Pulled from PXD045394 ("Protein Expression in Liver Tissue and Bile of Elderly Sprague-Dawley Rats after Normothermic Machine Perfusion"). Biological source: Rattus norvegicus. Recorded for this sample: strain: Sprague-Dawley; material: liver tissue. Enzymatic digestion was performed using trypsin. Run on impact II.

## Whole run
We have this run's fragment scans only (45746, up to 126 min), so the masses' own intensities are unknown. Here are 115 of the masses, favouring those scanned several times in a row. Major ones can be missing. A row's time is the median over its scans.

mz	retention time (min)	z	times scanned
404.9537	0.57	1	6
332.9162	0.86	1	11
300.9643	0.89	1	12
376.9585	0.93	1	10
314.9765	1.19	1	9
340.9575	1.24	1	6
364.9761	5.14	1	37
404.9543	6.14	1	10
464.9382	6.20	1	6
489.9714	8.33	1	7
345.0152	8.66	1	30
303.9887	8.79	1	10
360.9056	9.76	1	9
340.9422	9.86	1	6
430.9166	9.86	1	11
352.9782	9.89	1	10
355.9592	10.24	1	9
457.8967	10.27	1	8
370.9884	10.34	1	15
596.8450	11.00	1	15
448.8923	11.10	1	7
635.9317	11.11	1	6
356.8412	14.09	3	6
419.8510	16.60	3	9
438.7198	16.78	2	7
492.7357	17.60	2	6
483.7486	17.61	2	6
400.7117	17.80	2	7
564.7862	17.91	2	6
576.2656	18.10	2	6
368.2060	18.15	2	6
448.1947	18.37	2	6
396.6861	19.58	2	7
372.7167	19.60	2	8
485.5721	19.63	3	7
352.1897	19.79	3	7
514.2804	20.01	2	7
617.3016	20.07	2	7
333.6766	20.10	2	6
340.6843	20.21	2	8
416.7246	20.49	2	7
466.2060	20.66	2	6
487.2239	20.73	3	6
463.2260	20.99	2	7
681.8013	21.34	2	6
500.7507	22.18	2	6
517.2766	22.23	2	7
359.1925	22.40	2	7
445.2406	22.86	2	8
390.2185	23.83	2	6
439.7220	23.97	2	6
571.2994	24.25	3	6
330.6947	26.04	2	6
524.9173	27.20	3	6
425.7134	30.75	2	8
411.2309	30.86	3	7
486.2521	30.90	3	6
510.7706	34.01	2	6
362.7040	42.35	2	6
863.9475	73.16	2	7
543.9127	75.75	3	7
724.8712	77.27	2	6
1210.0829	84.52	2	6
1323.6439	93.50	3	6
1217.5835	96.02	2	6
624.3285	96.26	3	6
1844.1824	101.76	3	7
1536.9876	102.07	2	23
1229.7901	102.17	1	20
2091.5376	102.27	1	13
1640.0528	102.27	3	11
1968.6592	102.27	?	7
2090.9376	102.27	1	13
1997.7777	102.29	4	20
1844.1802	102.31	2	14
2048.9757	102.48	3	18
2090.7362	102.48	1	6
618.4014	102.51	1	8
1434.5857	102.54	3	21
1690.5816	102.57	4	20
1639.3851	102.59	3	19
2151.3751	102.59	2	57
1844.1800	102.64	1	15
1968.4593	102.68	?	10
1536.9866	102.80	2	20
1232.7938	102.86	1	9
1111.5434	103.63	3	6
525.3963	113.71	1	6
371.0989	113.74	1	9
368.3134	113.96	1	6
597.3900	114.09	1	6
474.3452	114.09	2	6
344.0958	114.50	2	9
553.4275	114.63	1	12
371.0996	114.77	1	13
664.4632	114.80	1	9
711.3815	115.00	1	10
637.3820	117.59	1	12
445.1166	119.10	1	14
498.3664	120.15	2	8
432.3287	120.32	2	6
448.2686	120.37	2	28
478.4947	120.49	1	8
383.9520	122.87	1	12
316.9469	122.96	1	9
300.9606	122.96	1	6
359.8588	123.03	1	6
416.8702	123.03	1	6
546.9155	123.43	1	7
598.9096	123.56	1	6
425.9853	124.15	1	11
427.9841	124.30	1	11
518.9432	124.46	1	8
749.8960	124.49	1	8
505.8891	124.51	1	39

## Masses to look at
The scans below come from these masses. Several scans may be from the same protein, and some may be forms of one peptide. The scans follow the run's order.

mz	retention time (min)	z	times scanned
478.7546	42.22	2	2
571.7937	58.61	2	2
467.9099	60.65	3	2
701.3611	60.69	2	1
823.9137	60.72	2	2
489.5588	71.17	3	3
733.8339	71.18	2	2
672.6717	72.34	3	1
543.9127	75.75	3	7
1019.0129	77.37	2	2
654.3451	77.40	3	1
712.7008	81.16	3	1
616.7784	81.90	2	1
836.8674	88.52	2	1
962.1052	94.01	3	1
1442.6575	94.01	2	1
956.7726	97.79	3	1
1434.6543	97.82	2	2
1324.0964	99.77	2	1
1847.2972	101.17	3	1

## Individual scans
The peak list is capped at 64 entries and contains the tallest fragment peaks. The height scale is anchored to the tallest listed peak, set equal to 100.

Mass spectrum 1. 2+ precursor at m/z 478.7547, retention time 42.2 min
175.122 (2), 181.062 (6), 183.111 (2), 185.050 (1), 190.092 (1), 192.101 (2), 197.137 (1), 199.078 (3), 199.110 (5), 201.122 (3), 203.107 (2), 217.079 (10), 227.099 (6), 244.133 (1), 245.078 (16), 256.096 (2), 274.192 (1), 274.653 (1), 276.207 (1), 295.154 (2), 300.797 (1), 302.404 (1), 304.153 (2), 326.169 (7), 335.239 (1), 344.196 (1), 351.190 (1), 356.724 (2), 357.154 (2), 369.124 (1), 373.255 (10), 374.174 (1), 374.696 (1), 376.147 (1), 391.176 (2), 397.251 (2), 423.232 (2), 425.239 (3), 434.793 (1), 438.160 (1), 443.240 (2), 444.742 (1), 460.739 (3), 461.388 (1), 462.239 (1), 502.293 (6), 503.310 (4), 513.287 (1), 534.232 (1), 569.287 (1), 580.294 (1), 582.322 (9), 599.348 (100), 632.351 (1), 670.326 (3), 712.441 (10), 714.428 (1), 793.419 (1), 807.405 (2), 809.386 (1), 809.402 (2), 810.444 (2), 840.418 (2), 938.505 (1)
Likeliest peptide: DELPEVVR
How sure: high
Alternative assignments: nothing close
Source protein: D-beta-hydroxybutyrate dehydrogenase, mitochondrial (Bdh1, P29147)
Peak assignments:
y_1	175.122
a_2	217.079
b_2	245.078
y_2	274.192
y_6^2	356.724
y_3	373.255
internal PEVV	425.239
y_4	502.293
y_5-17	582.322
y_5	599.348
y_6	712.441

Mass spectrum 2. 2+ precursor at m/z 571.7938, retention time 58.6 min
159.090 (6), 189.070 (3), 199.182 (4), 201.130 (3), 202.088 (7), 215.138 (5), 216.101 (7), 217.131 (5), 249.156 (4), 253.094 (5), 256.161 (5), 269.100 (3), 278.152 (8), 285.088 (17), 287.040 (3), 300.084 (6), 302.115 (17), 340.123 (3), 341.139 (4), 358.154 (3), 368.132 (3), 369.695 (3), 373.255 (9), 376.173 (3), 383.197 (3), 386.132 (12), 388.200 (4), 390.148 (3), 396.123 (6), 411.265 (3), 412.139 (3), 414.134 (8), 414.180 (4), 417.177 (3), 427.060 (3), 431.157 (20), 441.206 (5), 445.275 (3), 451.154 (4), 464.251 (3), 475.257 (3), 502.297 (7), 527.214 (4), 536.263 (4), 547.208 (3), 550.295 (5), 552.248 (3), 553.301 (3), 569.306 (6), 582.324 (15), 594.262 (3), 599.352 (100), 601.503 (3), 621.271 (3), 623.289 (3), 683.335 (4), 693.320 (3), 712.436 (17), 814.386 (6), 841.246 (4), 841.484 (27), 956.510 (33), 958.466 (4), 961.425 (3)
Compared with scan 1, the neutral mass is about 186.08 Da heavier. Recurring here: that scan's y_3, y_4, y_5 and y_6. Moved by the same mass: that scan's b_2 to 431.157 (b_3 here).
Likeliest peptide: WDELPEVVR
How sure: high
Alternative assignments: nothing close
Source protein: D-beta-hydroxybutyrate dehydrogenase, mitochondrial (Bdh1, P29147)
Peak assignments:
imm(W)	159.090
b_2	302.115
y_3	373.255
b_3	431.157
y_4	502.297
y_5-17	582.324
y_5	599.352
b_5-18	623.289
y_6	712.436
y_7	841.484
y_8	956.510

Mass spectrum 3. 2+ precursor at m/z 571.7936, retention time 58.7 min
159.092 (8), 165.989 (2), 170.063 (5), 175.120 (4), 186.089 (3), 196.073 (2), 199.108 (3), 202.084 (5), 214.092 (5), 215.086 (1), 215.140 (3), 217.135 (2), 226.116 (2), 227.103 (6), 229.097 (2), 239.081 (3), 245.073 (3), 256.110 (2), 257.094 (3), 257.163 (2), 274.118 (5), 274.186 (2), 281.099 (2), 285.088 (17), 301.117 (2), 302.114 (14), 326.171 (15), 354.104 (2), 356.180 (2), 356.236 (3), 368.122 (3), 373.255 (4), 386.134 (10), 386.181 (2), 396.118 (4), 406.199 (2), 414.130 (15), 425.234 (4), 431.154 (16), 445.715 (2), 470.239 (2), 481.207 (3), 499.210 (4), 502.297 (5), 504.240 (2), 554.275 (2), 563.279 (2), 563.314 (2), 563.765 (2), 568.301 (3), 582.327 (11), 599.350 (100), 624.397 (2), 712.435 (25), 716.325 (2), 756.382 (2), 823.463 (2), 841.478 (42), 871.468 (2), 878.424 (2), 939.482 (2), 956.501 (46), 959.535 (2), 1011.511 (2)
Same precursor as scan 2 and at about the same time. Shared peaks include that scan's b_2, b_3, y_3, y_4, y_5, y_6, y_7 and y_8.
Likeliest peptide: WDELPEVVR
How sure: high
Alternative assignments: nothing close
Source protein: D-beta-hydroxybutyrate dehydrogenase, mitochondrial (Bdh1, P29147)
Peak assignments:
imm(W)	159.092
y_1	175.120
internal PE-28	199.108
internal PE	227.103
y_2-17	257.163
a_2	274.118
y_2	274.186
b_2	302.114
internal PEV	326.171
y_3	373.255
b_3	431.154
y_8-17^2	470.239
y_4	502.297
parent-17^2	563.279
y_5-17	582.327
y_5	599.350
y_6	712.435
y_7-18	823.463
y_7	841.478
y_8-17	939.482
y_8	956.501

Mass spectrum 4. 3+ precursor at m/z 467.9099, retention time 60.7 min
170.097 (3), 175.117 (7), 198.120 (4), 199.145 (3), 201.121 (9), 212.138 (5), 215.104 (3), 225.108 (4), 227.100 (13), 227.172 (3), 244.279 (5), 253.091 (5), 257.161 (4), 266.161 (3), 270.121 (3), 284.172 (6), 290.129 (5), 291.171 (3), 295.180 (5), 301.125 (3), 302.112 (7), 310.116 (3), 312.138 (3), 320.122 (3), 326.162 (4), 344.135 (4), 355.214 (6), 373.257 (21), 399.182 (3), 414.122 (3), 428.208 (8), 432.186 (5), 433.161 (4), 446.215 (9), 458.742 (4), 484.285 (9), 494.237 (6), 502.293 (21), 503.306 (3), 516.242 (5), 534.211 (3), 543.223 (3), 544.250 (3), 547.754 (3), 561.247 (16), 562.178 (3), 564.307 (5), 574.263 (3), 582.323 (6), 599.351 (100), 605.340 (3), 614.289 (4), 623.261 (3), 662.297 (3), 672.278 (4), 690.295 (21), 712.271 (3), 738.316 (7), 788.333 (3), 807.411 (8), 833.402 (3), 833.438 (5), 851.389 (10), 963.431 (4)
Against scan 2, the neutral mass is about 259.13 Da heavier. Recurring here: scan 2's y_3, y_4 and y_5. Shifted by that mass: scan 2's b_2 to 561.247 (b_4 here), b_3 to 690.295 (b_5 here).
Likeliest peptide: KMWDELPEVVR
How sure: high
Alternative assignments: nothing close
Source protein: D-beta-hydroxybutyrate dehydrogenase, mitochondrial (Bdh1, P29147)
Peak assignments:
y_1	175.117
internal VV	199.145
b_3-17^2	215.104
internal PE	227.100
y_2-17	257.161
y_5-18^2	291.171
internal WD	302.112
y_3	373.257
b_3-18	428.208
b_3	446.215
y_4-18	484.285
y_4	502.293
b_4	561.247
y_5-17	582.323
y_5	599.351
a_5	662.297
b_5-18	672.278
b_5	690.295

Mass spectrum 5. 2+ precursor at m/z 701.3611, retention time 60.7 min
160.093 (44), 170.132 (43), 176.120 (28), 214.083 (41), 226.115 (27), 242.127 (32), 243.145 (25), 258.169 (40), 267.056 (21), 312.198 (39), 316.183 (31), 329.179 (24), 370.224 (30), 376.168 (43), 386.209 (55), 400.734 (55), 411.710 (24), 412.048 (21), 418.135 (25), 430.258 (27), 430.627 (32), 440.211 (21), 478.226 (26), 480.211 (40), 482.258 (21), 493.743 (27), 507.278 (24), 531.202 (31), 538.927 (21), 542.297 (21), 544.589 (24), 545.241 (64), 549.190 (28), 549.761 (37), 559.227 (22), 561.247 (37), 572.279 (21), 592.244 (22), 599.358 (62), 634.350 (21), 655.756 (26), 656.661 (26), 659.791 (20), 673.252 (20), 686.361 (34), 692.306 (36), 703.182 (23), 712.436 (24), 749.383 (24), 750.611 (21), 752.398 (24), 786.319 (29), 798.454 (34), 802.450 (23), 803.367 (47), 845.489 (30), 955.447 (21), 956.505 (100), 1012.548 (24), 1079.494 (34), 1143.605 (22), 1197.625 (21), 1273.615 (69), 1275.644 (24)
Compared with scan 2, this peptide measures about 259.13 Da heavier. Recurring here: scan 2's y_5, y_6 and y_8. Shifted by that mass: that scan's b_2 to 561.247 (b_4 here).
Likeliest peptide: KMWDELPEVVR
How sure: high
Alternative assignments: nothing close
Source protein: D-beta-hydroxybutyrate dehydrogenase, mitochondrial (Bdh1, P29147)
Peak assignments:
b_4	561.247
y_5	599.358
b_5-17	673.252
y_6	712.436
b_6	803.367
y_8	956.505
y_10	1273.615

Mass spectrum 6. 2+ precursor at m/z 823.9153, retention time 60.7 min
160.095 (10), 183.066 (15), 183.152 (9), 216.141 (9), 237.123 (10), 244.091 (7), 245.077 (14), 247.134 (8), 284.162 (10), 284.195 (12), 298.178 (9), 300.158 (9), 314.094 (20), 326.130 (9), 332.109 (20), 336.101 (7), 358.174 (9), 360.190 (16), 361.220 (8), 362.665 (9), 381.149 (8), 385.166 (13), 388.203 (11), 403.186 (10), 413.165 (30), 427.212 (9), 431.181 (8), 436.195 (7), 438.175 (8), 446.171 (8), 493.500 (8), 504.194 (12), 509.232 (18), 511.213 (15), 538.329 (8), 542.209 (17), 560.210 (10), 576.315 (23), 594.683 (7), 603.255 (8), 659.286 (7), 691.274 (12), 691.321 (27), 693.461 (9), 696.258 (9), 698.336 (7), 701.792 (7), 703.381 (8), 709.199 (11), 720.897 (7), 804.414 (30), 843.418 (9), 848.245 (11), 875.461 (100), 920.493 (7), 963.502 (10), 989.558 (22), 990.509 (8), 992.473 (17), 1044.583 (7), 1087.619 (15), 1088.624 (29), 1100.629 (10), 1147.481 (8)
Likeliest peptide: EDSVEVLAIDNTSVR
How sure: high
Alternative assignments: nothing close
Source protein: Methylmalonyl-CoA mutase, mitochondrial (Mmut, D3ZKG1)
Peak assignments:
b_2	245.077
internal VLA	284.195
internal AID	300.158
b_3-18	314.094
b_3	332.109
y_3	361.220
a_4	403.186
b_4-18	413.165
b_4	431.181
b_5-18	542.209
b_5	560.210
y_5	576.315
b_6	659.286
y_7	804.414
b_8	843.418
y_8	875.461
y_10	1087.619

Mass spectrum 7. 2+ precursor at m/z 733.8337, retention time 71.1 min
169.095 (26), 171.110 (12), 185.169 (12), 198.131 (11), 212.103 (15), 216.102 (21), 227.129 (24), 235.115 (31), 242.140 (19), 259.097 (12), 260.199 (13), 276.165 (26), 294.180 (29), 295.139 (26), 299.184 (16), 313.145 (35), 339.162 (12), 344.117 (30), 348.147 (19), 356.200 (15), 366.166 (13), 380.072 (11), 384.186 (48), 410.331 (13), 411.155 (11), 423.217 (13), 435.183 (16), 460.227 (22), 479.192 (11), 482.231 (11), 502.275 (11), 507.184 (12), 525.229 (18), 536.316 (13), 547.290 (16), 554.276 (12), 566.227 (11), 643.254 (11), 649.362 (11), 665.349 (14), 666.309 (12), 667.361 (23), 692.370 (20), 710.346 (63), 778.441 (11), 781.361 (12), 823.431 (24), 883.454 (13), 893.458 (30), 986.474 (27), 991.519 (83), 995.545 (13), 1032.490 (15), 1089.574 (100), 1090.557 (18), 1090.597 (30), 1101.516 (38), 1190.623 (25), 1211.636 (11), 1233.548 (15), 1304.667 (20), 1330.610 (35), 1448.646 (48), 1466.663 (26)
Likeliest peptide: HPMDYYWWLR
How sure: low
Alternative assignments: nothing close
Source protein: D-beta-hydroxybutyrate dehydrogenase, mitochondrial (Bdh1, P29147), if the peptide is right
Peak assignments:
b_2	235.115
b_3-18	348.147
b_3	366.166
y_5	823.431
y_6	986.474
y_7	1101.516
parent	1466.663

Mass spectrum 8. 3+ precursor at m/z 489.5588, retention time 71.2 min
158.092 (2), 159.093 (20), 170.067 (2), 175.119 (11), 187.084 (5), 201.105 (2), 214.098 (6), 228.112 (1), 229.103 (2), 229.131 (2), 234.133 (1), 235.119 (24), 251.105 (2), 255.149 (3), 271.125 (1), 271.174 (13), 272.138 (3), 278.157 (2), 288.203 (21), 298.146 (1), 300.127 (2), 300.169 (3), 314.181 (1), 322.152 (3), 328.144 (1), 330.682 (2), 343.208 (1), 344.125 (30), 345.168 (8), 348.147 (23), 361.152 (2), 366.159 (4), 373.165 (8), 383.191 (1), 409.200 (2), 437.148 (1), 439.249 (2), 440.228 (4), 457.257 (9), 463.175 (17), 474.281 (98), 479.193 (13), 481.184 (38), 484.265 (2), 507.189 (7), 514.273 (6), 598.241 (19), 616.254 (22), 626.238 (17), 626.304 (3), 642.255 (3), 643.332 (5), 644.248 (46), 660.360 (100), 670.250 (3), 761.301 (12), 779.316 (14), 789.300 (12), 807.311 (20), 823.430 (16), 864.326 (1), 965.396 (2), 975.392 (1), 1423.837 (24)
Likeliest peptide: HPMDYYWWLR
How sure: high
Alternative assignments: nothing close
Source protein: D-beta-hydroxybutyrate dehydrogenase, mitochondrial (Bdh1, P29147)
Peak assignments:
y_1-17	158.092
imm(W)	159.093
y_1	175.119
y_3-17^2	229.131
b_2	235.119
y_2-17	271.174
y_2	288.203
internal WL	300.169
y_4^2	330.682
internal PMD	344.125
internal WW-28	345.168
b_3-18	348.147
b_3	366.159
internal WW	373.165
y_3-17	457.257
b_4-18	463.175
y_3	474.281
b_4	481.184
internal PMDY	507.189
a_5	616.254
b_5-18	626.238
y_4-17	643.332
b_5	644.248
y_4	660.360
internal PMDYY	670.250
a_6	779.316
b_6-18	789.300
b_6	807.311
y_5	823.430

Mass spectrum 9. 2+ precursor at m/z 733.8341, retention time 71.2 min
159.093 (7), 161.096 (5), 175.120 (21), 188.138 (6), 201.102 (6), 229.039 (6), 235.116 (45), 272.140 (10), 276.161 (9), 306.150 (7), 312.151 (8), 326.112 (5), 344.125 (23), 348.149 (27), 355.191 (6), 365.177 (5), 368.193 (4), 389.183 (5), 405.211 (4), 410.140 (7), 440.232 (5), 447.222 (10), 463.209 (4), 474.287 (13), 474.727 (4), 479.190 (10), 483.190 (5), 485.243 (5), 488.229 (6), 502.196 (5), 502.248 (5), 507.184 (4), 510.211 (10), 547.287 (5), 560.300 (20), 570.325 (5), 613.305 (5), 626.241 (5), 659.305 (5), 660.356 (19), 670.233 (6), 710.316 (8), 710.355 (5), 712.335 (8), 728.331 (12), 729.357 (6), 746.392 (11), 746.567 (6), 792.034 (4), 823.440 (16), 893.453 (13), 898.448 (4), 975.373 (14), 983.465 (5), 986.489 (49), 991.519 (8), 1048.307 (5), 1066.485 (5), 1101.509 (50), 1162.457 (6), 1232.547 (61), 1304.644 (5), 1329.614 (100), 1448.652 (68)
The same neutral mass as scan 8, at another charge and at about the same time. The peaks in common include scan 8's b_2, y_1, y_3, y_4 and y_5.
Likeliest peptide: HPMDYYWWLR
How sure: high
Alternative assignments: nothing close
Source protein: D-beta-hydroxybutyrate dehydrogenase, mitochondrial (Bdh1, P29147)
Peak assignments:
imm(W)	159.093
y_1	175.120
b_2	235.116
internal PMD	344.125
b_3-18	348.149
internal MDY	410.140
y_3	474.287
y_6-17^2	485.243
b_5-18	626.241
y_4	660.356
y_5	823.440
b_7-18	975.373
y_6	986.489
y_7	1101.509
y_8	1232.547
y_9	1329.614

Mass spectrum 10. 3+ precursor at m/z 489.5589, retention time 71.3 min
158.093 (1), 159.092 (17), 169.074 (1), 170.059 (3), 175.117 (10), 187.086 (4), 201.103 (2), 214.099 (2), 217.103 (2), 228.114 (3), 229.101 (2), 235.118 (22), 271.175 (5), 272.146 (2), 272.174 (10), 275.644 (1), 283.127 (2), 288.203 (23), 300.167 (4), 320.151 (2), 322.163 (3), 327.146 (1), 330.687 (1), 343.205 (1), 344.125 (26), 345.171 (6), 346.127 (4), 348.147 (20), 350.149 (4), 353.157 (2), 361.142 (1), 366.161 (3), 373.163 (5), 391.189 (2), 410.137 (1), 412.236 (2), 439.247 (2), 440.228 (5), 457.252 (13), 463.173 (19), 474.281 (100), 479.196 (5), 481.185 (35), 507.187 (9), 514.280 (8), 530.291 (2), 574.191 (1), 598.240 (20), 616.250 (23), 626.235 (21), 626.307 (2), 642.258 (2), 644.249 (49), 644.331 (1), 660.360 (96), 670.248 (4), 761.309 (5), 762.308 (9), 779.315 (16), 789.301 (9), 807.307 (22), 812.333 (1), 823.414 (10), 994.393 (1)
Same precursor as scan 8 and at about the same time. The peaks in common include scan 8's b_5, b_6, y_1, y_2, y_3, y_4, y_4^2 and y_5.
Likeliest peptide: HPMDYYWWLR
How sure: high
Alternative assignments: nothing close
Source protein: D-beta-hydroxybutyrate dehydrogenase, mitochondrial (Bdh1, P29147)
Peak assignments:
y_1-17	158.093
imm(W)	159.092
y_1	175.117
internal PM	229.101
b_2	235.118
y_2-17	271.175
y_2	288.203
y_4^2	330.687
internal PMD	344.125
internal WW-28	345.171
b_3-18	348.147
internal YW	350.149
b_3	366.161
internal WW	373.163
internal MDY	410.137
y_3-17	457.252
b_4-18	463.173
y_3	474.281
b_4	481.185
internal PMDY	507.187
a_5	616.250
b_5-18	626.235
b_5	644.249
y_4	660.360
internal PMDYY	670.248
a_6	779.315
b_6-18	789.301
b_6	807.307
y_5	823.414

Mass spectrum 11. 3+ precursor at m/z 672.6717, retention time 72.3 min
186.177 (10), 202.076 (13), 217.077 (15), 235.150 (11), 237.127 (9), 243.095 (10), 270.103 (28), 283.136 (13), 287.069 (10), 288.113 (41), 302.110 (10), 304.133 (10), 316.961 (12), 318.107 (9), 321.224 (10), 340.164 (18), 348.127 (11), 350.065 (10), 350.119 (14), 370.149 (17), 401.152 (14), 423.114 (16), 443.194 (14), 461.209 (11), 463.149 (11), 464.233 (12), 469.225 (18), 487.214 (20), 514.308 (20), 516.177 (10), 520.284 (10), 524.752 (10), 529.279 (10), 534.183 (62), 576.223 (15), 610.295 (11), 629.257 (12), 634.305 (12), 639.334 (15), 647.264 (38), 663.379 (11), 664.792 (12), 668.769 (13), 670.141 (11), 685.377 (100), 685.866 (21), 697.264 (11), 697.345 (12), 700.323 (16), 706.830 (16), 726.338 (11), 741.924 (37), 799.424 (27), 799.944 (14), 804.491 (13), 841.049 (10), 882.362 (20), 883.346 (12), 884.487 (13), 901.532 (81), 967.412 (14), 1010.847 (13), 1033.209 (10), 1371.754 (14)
Likeliest peptide: ADTMDLPEELPGVKPFTR
How sure: fairly high
Alternative assignments: nothing close
Source protein: Methylmalonyl-CoA mutase, mitochondrial (Mmut, D3ZKG1)
Peak assignments:
b_3-18	270.103
b_3	288.113
b_4-18	401.152
internal DTMD	463.149
internal LPEE	469.225
b_5-18	516.177
y_4	520.284
b_5	534.183
b_6-18	629.257
b_6	647.264
y_12^2	685.377
y_13^2	741.924
y_14^2	799.424
y_8-17	884.487
y_8	901.532

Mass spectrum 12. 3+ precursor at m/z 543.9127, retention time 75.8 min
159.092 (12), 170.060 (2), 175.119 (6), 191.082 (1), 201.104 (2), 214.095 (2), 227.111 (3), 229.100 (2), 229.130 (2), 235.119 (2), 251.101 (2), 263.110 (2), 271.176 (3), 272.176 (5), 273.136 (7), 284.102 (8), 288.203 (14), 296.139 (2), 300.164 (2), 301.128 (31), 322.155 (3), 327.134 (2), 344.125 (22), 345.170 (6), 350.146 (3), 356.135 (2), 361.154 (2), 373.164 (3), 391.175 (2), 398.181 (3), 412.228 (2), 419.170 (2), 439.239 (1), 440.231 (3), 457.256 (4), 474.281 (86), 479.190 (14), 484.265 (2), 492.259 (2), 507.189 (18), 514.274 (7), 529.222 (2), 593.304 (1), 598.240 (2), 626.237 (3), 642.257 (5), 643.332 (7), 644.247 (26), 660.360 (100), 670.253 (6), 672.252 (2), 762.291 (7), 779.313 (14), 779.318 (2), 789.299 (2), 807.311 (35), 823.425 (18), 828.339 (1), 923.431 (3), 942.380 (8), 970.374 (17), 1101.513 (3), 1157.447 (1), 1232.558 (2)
Against scan 10, this peptide measures about 163.06 Da heavier. The peaks in common include scan 10's y_1, y_2, y_3, y_4 and y_5. Shifted by that mass: that scan's b_2 to 398.181 (b_3 here), b_3 to 529.222 (b_4 here), b_4 to 644.247 (b_5 here), b_5 to 807.311 (b_6 here), b_6 to 970.374 (b_7 here).
Likeliest peptide: YHPMDYYWWLR
How sure: high
Alternative assignments: nothing close
Source protein: D-beta-hydroxybutyrate dehydrogenase, mitochondrial (Bdh1, P29147)
Peak assignments:
imm(W)	159.092
y_1	175.119
internal PM-28	201.104
internal PM	229.100
y_3-17^2	229.130
internal HP	235.119
y_2-17	271.176
a_2	273.136
y_2	288.203
b_2	301.128
internal YY	327.134
internal PMD	344.125
internal WW-28	345.170
internal WW	373.164
b_3	398.181
y_3-17	457.256
y_3	474.281
internal PMDY	507.189
b_4	529.222
b_5-18	626.237
y_4-17	643.332
b_5	644.247
y_4	660.360
internal PMDYY	670.253
a_6	779.318
b_6-18	789.299
b_6	807.311
y_5	823.425
a_7	942.380
b_7	970.374
y_7	1101.513
y_8	1232.558

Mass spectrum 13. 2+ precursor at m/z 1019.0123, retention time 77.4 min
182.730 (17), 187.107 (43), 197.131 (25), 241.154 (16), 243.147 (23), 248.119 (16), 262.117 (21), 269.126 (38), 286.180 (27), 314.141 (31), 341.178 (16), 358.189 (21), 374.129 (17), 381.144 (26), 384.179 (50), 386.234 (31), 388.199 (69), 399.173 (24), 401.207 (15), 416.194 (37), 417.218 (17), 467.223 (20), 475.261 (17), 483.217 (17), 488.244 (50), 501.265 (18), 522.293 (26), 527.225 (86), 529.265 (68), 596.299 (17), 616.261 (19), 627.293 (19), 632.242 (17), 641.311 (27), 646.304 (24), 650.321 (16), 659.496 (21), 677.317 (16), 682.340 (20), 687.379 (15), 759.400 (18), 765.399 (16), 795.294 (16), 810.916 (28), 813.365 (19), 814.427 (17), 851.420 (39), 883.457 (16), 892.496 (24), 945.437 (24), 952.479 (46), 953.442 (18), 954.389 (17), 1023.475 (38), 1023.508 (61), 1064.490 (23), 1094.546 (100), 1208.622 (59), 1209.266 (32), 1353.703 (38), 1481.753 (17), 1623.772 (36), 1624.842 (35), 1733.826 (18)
Likeliest peptide: SVVEPGNFIAATSLYSPER
How sure: fairly high
Alternative assignments: nothing close
Source protein: D-beta-hydroxybutyrate dehydrogenase, mitochondrial (Bdh1, P29147)
Peak assignments:
b_2	187.107
b_3	286.180
y_3	401.207
internal PGNF	416.194
y_4	488.244
b_8-17	813.365
y_7	851.420
y_8	952.479
y_9	1023.508
y_10	1094.546
y_16-18	1733.826

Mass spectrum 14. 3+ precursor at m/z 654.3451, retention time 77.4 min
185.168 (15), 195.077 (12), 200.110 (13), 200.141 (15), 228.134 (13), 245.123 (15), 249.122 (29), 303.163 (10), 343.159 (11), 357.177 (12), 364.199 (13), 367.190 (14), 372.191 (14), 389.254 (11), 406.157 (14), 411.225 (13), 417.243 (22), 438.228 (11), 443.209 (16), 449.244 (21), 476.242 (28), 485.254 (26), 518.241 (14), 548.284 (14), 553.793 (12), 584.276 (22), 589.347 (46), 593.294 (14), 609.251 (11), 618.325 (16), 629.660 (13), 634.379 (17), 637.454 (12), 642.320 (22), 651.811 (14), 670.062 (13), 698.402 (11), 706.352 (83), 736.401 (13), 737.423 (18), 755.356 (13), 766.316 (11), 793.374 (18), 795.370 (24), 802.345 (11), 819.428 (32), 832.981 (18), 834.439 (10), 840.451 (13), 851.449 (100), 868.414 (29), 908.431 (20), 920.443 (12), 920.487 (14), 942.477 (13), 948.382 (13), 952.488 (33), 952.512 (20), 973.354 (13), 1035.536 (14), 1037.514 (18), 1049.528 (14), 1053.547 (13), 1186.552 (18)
Likeliest peptide: VLSELGVNTQTLSAMEIR
How sure: fairly high
Alternative assignments: nothing close
Source protein: Isoleucine--tRNA ligase, mitochondrial (Iars2, A0A0G2K261)
Peak assignments:
a_2	185.168
b_4-18	411.225
y_3	417.243
y_4	548.284
b_7	698.402
y_6	706.352
y_7	819.428
y_8	920.487

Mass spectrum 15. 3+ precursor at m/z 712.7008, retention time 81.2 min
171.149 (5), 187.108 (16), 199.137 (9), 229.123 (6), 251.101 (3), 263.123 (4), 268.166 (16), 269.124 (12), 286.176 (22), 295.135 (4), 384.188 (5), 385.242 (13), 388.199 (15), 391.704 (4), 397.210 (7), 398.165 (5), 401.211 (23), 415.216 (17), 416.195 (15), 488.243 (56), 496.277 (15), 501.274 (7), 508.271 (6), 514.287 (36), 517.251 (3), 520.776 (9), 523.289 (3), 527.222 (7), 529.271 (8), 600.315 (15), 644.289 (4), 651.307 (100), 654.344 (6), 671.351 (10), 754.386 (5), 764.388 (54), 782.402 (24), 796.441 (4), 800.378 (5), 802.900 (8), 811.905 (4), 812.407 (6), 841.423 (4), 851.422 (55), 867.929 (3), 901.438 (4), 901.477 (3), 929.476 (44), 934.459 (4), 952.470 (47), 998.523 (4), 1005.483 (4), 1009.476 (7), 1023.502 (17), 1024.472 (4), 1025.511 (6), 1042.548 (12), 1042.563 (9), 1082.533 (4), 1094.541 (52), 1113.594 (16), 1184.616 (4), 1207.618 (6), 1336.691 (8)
Against scan 13, this peptide measures about 99.07 Da heavier. Shared peaks include scan 13's y_3, y_4, y_7, y_8, y_9 and y_10. Shifted by that mass: scan 13's b_2 to 286.176 (b_3 here), b_3 to 385.242 (b_4 here).
Likeliest peptide: VSVVEPGNFIAATSLYSPER
How sure: high
Alternative assignments: nothing close
Source protein: D-beta-hydroxybutyrate dehydrogenase, mitochondrial (Bdh1, P29147)
Peak assignments:
b_2	187.108
internal YS	251.101
b_3-18	268.166
internal PGN	269.124
b_3	286.176
y_3-17	384.188
b_4	385.242
internal EPGN	398.165
y_3	401.211
internal SVVE	415.216
y_4	488.243
b_5-18	496.277
b_5	514.287
internal PGNFI	529.271
internal PGNFIA	600.315
y_5	651.307
y_14-18^2	754.386
y_6	764.388
b_8	782.402
y_15-18^2	802.900
y_15^2	811.905
y_15^2 iso1	812.407
y_7	851.422
y_16-17^2	867.929
a_9	901.477
b_9	929.476
y_8-18	934.459
y_8	952.470
y_9-18	1005.483
y_9	1023.502
b_10-17	1025.511
b_10	1042.563
y_10	1094.541
b_11	1113.594
b_12	1184.616
y_11	1207.618
y_12-18	1336.691

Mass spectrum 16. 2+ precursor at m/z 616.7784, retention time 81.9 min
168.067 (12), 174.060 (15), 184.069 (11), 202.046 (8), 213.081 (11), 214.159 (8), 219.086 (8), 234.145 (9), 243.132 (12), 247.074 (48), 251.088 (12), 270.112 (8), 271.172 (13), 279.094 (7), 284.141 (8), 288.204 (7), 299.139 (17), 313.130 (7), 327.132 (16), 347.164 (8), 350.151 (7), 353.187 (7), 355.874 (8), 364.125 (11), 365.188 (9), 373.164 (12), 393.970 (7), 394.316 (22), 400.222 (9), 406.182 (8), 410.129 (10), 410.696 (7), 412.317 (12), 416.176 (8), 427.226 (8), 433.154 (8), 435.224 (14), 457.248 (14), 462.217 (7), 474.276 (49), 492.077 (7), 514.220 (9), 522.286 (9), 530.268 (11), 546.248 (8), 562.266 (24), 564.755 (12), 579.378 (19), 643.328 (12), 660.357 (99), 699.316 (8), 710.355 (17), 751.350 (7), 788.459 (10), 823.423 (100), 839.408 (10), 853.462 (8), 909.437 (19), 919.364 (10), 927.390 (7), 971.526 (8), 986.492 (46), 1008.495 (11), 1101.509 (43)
Against scan 9, the neutral mass is about 234.11 Da lighter. Recurring here: scan 9's y_3, y_4, y_5, y_6 and y_7.
Likeliest peptide: MDYYWWLR
How sure: high
Alternative assignments: nothing close
Source protein: D-beta-hydroxybutyrate dehydrogenase, mitochondrial (Bdh1, P29147)
Peak assignments:
b_2	247.074
y_2-17	271.172
internal DY	279.094
y_2	288.204
internal YY-28	299.139
internal YY	327.132
internal YW	350.151
internal WW	373.164
y_3-17	457.248
y_3	474.276
y_4-17	643.328
y_4	660.357
y_5	823.423
y_6	986.492
y_7	1101.509

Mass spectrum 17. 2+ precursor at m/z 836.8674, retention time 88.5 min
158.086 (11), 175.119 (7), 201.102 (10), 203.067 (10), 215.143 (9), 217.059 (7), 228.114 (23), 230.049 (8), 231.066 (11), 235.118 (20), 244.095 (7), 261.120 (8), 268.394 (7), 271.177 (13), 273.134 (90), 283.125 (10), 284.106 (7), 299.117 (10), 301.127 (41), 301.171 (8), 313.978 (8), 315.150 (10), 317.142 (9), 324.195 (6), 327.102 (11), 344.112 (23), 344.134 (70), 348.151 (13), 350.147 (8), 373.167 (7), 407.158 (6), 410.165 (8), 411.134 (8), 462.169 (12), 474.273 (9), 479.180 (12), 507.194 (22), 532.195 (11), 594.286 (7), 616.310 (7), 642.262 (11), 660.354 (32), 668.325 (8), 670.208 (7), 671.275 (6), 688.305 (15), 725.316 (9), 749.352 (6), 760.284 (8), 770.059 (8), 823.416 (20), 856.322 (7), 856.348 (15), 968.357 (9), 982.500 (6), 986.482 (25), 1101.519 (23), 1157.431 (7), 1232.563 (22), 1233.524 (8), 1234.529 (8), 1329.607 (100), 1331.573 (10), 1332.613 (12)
Relative to scan 12, the neutral mass is about 43.00 Da heavier. Recurring here: scan 12's y_1, y_3, y_4, y_5, y_7 and y_8. Shifted by that mass: that scan's b_2 to 344.134.
Likeliest peptide: (carb)-YHPMDYYWWLR
How sure: fairly high
Alternative assignments: nothing close
Source protein: D-beta-hydroxybutyrate dehydrogenase, mitochondrial (Bdh1, P29147)
Peak assignments:
y_1	175.119
y_2-17	271.177
b_2	344.134
y_3	474.273
b_7^2	507.194
y_4	660.354
y_10-17^2	725.316
y_5	823.416
y_6	986.482
y_7	1101.519
y_8	1232.563
y_9	1329.607

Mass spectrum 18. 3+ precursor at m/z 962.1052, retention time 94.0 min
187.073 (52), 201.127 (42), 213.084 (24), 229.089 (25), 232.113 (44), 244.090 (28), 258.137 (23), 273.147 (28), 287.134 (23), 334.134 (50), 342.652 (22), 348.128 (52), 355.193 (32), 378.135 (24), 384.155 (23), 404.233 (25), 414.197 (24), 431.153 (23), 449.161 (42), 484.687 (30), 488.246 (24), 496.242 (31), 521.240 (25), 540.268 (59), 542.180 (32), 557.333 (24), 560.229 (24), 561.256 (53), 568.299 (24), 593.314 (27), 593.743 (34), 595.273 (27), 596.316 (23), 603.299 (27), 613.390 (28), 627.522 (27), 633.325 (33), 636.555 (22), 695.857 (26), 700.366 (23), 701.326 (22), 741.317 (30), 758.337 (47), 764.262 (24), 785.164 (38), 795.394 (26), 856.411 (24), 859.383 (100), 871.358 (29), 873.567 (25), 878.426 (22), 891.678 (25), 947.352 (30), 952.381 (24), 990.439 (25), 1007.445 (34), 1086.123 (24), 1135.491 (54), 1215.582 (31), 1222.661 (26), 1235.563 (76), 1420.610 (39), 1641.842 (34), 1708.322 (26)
Likeliest peptide: GM(ox)WGLVNNAGISTFGEVEFTSMETYK
How sure: low
Alternative assignments: nothing close
Source protein: D-beta-hydroxybutyrate dehydrogenase, mitochondrial (Bdh1, P29147), if the peptide is right
Peak assignments:
y_4	540.268
b_5	561.256
b_6-64	596.316
y_6-17	741.317
y_6	758.337
y_7	859.383
y_18-17^2	990.439
y_9	1135.491
y_12	1420.610

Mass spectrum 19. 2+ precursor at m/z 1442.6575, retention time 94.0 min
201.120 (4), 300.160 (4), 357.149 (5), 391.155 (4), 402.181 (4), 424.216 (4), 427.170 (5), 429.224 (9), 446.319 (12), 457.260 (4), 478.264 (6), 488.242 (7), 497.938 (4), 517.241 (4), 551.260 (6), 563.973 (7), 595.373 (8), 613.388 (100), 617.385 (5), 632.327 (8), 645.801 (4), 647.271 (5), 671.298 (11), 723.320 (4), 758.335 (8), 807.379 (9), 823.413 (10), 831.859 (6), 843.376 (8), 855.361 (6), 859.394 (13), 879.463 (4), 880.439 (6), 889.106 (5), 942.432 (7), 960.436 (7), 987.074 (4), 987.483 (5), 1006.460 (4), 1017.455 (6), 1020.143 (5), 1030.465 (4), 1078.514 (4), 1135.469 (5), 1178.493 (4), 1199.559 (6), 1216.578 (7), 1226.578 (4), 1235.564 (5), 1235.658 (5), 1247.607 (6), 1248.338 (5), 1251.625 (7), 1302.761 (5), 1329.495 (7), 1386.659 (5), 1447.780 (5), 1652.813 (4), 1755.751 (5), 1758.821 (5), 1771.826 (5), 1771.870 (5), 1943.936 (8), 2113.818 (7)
Likeliest peptide: GM(ox)WGLVNNAGISTFGEVEFTSMETYK
How sure: fairly high
Alternative assignments: nothing close
Source protein: D-beta-hydroxybutyrate dehydrogenase, mitochondrial (Bdh1, P29147)
Peak assignments:
y_5	671.298
y_6	758.335
y_7	859.394
b_9-17	942.432
y_8	1006.460
b_12-17	1199.559
b_12	1216.578
y_23^2	1247.607
y_15	1755.751

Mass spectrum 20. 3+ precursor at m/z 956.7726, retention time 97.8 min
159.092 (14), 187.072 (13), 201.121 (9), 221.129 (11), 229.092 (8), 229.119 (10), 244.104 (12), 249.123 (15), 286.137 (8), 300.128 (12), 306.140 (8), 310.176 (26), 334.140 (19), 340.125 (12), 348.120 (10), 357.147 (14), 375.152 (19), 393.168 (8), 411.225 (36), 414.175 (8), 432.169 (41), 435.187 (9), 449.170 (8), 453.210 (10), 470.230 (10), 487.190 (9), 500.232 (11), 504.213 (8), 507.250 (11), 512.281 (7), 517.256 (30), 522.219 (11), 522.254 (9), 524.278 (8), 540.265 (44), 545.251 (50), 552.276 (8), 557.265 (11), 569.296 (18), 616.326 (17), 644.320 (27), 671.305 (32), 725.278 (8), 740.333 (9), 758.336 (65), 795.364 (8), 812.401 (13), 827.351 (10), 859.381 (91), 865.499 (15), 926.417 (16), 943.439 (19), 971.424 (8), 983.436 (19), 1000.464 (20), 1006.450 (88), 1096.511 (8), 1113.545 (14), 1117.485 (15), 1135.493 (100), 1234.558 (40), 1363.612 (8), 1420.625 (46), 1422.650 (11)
Relative to scan 19, the neutral mass is about 16.00 Da lighter. Recurring here: that scan's y_5, y_6, y_7 and y_8.
Likeliest peptide: GMWGLVNNAGISTFGEVEFTSMETYK
How sure: high
Alternative assignments: nothing close
Source protein: D-beta-hydroxybutyrate dehydrogenase, mitochondrial (Bdh1, P29147)
Peak assignments:
imm(W)	159.092
internal GE	187.072
internal IS	201.121
internal TF-28	221.129
internal NN	229.092
internal EV	229.119
internal TF	249.123
internal GEV	286.137
internal NNA	300.128
y_2	310.176
internal FGE	334.140
internal SME	348.120
b_3	375.152
y_3	411.225
b_4	432.169
internal TFGE	435.187
internal TSME	449.170
a_5	517.256
y_4-18	522.254
y_4	540.265
b_5	545.251
a_6	616.326
b_6	644.320
y_5	671.305
y_6-18	740.333
y_6	758.336
y_7	859.381
b_9-17	926.417
b_9	943.439
b_10-17	983.436
b_10	1000.464
y_8	1006.450
b_11-17	1096.511
b_11	1113.545
y_9-18	1117.485
y_9	1135.493
y_10	1234.558
y_11	1363.612
y_12	1420.625

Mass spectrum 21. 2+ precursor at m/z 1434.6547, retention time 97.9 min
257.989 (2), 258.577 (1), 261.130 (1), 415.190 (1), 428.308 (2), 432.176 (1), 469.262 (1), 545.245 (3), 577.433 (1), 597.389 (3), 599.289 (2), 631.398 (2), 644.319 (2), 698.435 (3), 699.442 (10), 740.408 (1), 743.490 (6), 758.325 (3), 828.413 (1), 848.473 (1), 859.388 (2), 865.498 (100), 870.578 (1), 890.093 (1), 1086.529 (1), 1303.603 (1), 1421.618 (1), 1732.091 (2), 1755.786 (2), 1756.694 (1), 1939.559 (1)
The same neutral mass as scan 20, in a different charge state and at about the same time. Recurring here: that scan's b_4, b_5, b_6, y_6 and y_7.
Likeliest peptide: GMWGLVNNAGISTFGEVEFTSMETYK
How sure: low
Alternative assignments: nothing close
Source protein: D-beta-hydroxybutyrate dehydrogenase, mitochondrial (Bdh1, P29147), if the peptide is right
Peak assignments:
b_4	432.176
b_5	545.245
b_6	644.319
y_6	758.325
y_7	859.388
y_15	1755.786

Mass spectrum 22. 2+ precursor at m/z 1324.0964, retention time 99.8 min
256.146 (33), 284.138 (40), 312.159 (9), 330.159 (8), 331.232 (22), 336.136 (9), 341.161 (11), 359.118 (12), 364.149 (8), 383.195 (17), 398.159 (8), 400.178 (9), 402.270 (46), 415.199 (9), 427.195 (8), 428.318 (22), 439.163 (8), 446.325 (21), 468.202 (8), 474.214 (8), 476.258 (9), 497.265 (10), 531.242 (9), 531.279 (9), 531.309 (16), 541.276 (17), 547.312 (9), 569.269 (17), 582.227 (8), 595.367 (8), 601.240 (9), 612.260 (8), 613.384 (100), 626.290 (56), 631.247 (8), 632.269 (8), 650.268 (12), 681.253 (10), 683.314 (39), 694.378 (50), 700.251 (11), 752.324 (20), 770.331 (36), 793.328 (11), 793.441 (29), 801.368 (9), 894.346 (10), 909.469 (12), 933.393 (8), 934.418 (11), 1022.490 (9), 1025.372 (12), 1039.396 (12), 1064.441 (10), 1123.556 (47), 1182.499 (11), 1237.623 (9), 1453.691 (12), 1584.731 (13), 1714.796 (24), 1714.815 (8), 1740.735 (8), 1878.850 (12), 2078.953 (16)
Likeliest peptide: VADPWGGSYMMESLTNDVYEAALK
How sure: high
Alternative assignments: nothing close
Source protein: Methylmalonyl-CoA mutase, mitochondrial (Mmut, D3ZKG1)
Peak assignments:
y_3	331.232
internal PWG	341.161
internal YEA	364.149
b_4	383.195
y_4	402.270
internal GSYM	439.163
y_5	531.309
a_5	541.276
b_5	569.269
b_6	626.290
b_7	683.314
y_6	694.378
b_8-18	752.324
b_8	770.331
y_7	793.441
b_9	933.393
b_10	1064.441
y_10	1123.556
y_15	1714.796
y_19	2078.953

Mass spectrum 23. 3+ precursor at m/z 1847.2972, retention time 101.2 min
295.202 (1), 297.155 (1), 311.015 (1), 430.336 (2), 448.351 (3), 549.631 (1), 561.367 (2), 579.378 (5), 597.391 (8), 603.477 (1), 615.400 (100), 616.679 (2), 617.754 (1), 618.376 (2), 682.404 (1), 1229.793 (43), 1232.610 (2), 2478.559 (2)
Likeliest peptide: no reliable match

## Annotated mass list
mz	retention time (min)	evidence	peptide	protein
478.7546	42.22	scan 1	DELPEVVR	Bdh1
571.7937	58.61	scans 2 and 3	WDELPEVVR	Bdh1
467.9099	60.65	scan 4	KMWDELPEVVR	Bdh1
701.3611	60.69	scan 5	KMWDELPEVVR	Bdh1
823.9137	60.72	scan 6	EDSVEVLAIDNTSVR	Mmut
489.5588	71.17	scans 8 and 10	HPMDYYWWLR	Bdh1
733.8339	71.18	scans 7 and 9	HPMDYYWWLR	Bdh1
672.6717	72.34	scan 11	ADTMDLPEELPGVKPFTR	Mmut
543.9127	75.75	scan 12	YHPMDYYWWLR	Bdh1
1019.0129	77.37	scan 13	SVVEPGNFIAATSLYSPER	Bdh1
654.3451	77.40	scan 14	VLSELGVNTQTLSAMEIR	Iars2
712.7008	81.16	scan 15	VSVVEPGNFIAATSLYSPER	Bdh1
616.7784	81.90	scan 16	MDYYWWLR	Bdh1
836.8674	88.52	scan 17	(carb)-YHPMDYYWWLR	Bdh1
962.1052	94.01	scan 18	GM(ox)WGLVNNAGISTFGEVEFTSMETYK (uncertain)	Bdh1, if the peptide is right
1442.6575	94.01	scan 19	GM(ox)WGLVNNAGISTFGEVEFTSMETYK	Bdh1
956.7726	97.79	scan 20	GMWGLVNNAGISTFGEVEFTSMETYK	Bdh1
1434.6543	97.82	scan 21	GMWGLVNNAGISTFGEVEFTSMETYK (uncertain)	Bdh1, if the peptide is right
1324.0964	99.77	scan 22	VADPWGGSYMMESLTNDVYEAALK	Mmut
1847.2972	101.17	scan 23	unknown	-

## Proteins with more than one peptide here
- Scans 1, 2, 3, 4, 5, 8, 9, 10, 12, 13, 15, 16, 17, 19 and 20: 9 peptides of D-beta-hydroxybutyrate dehydrogenase, mitochondrial (Bdh1, P29147). These scans cover residues 137-162, 233-252, 259-269 and 315-325 of its 343 residues. Scans 7, 18 and 21 may belong here too.
- Scans 6, 11 and 22: 3 peptides of Methylmalonyl-CoA mutase, mitochondrial (Mmut, D3ZKG1). These scans cover residues 159-176, 504-527 and 580-594 of its 833 residues.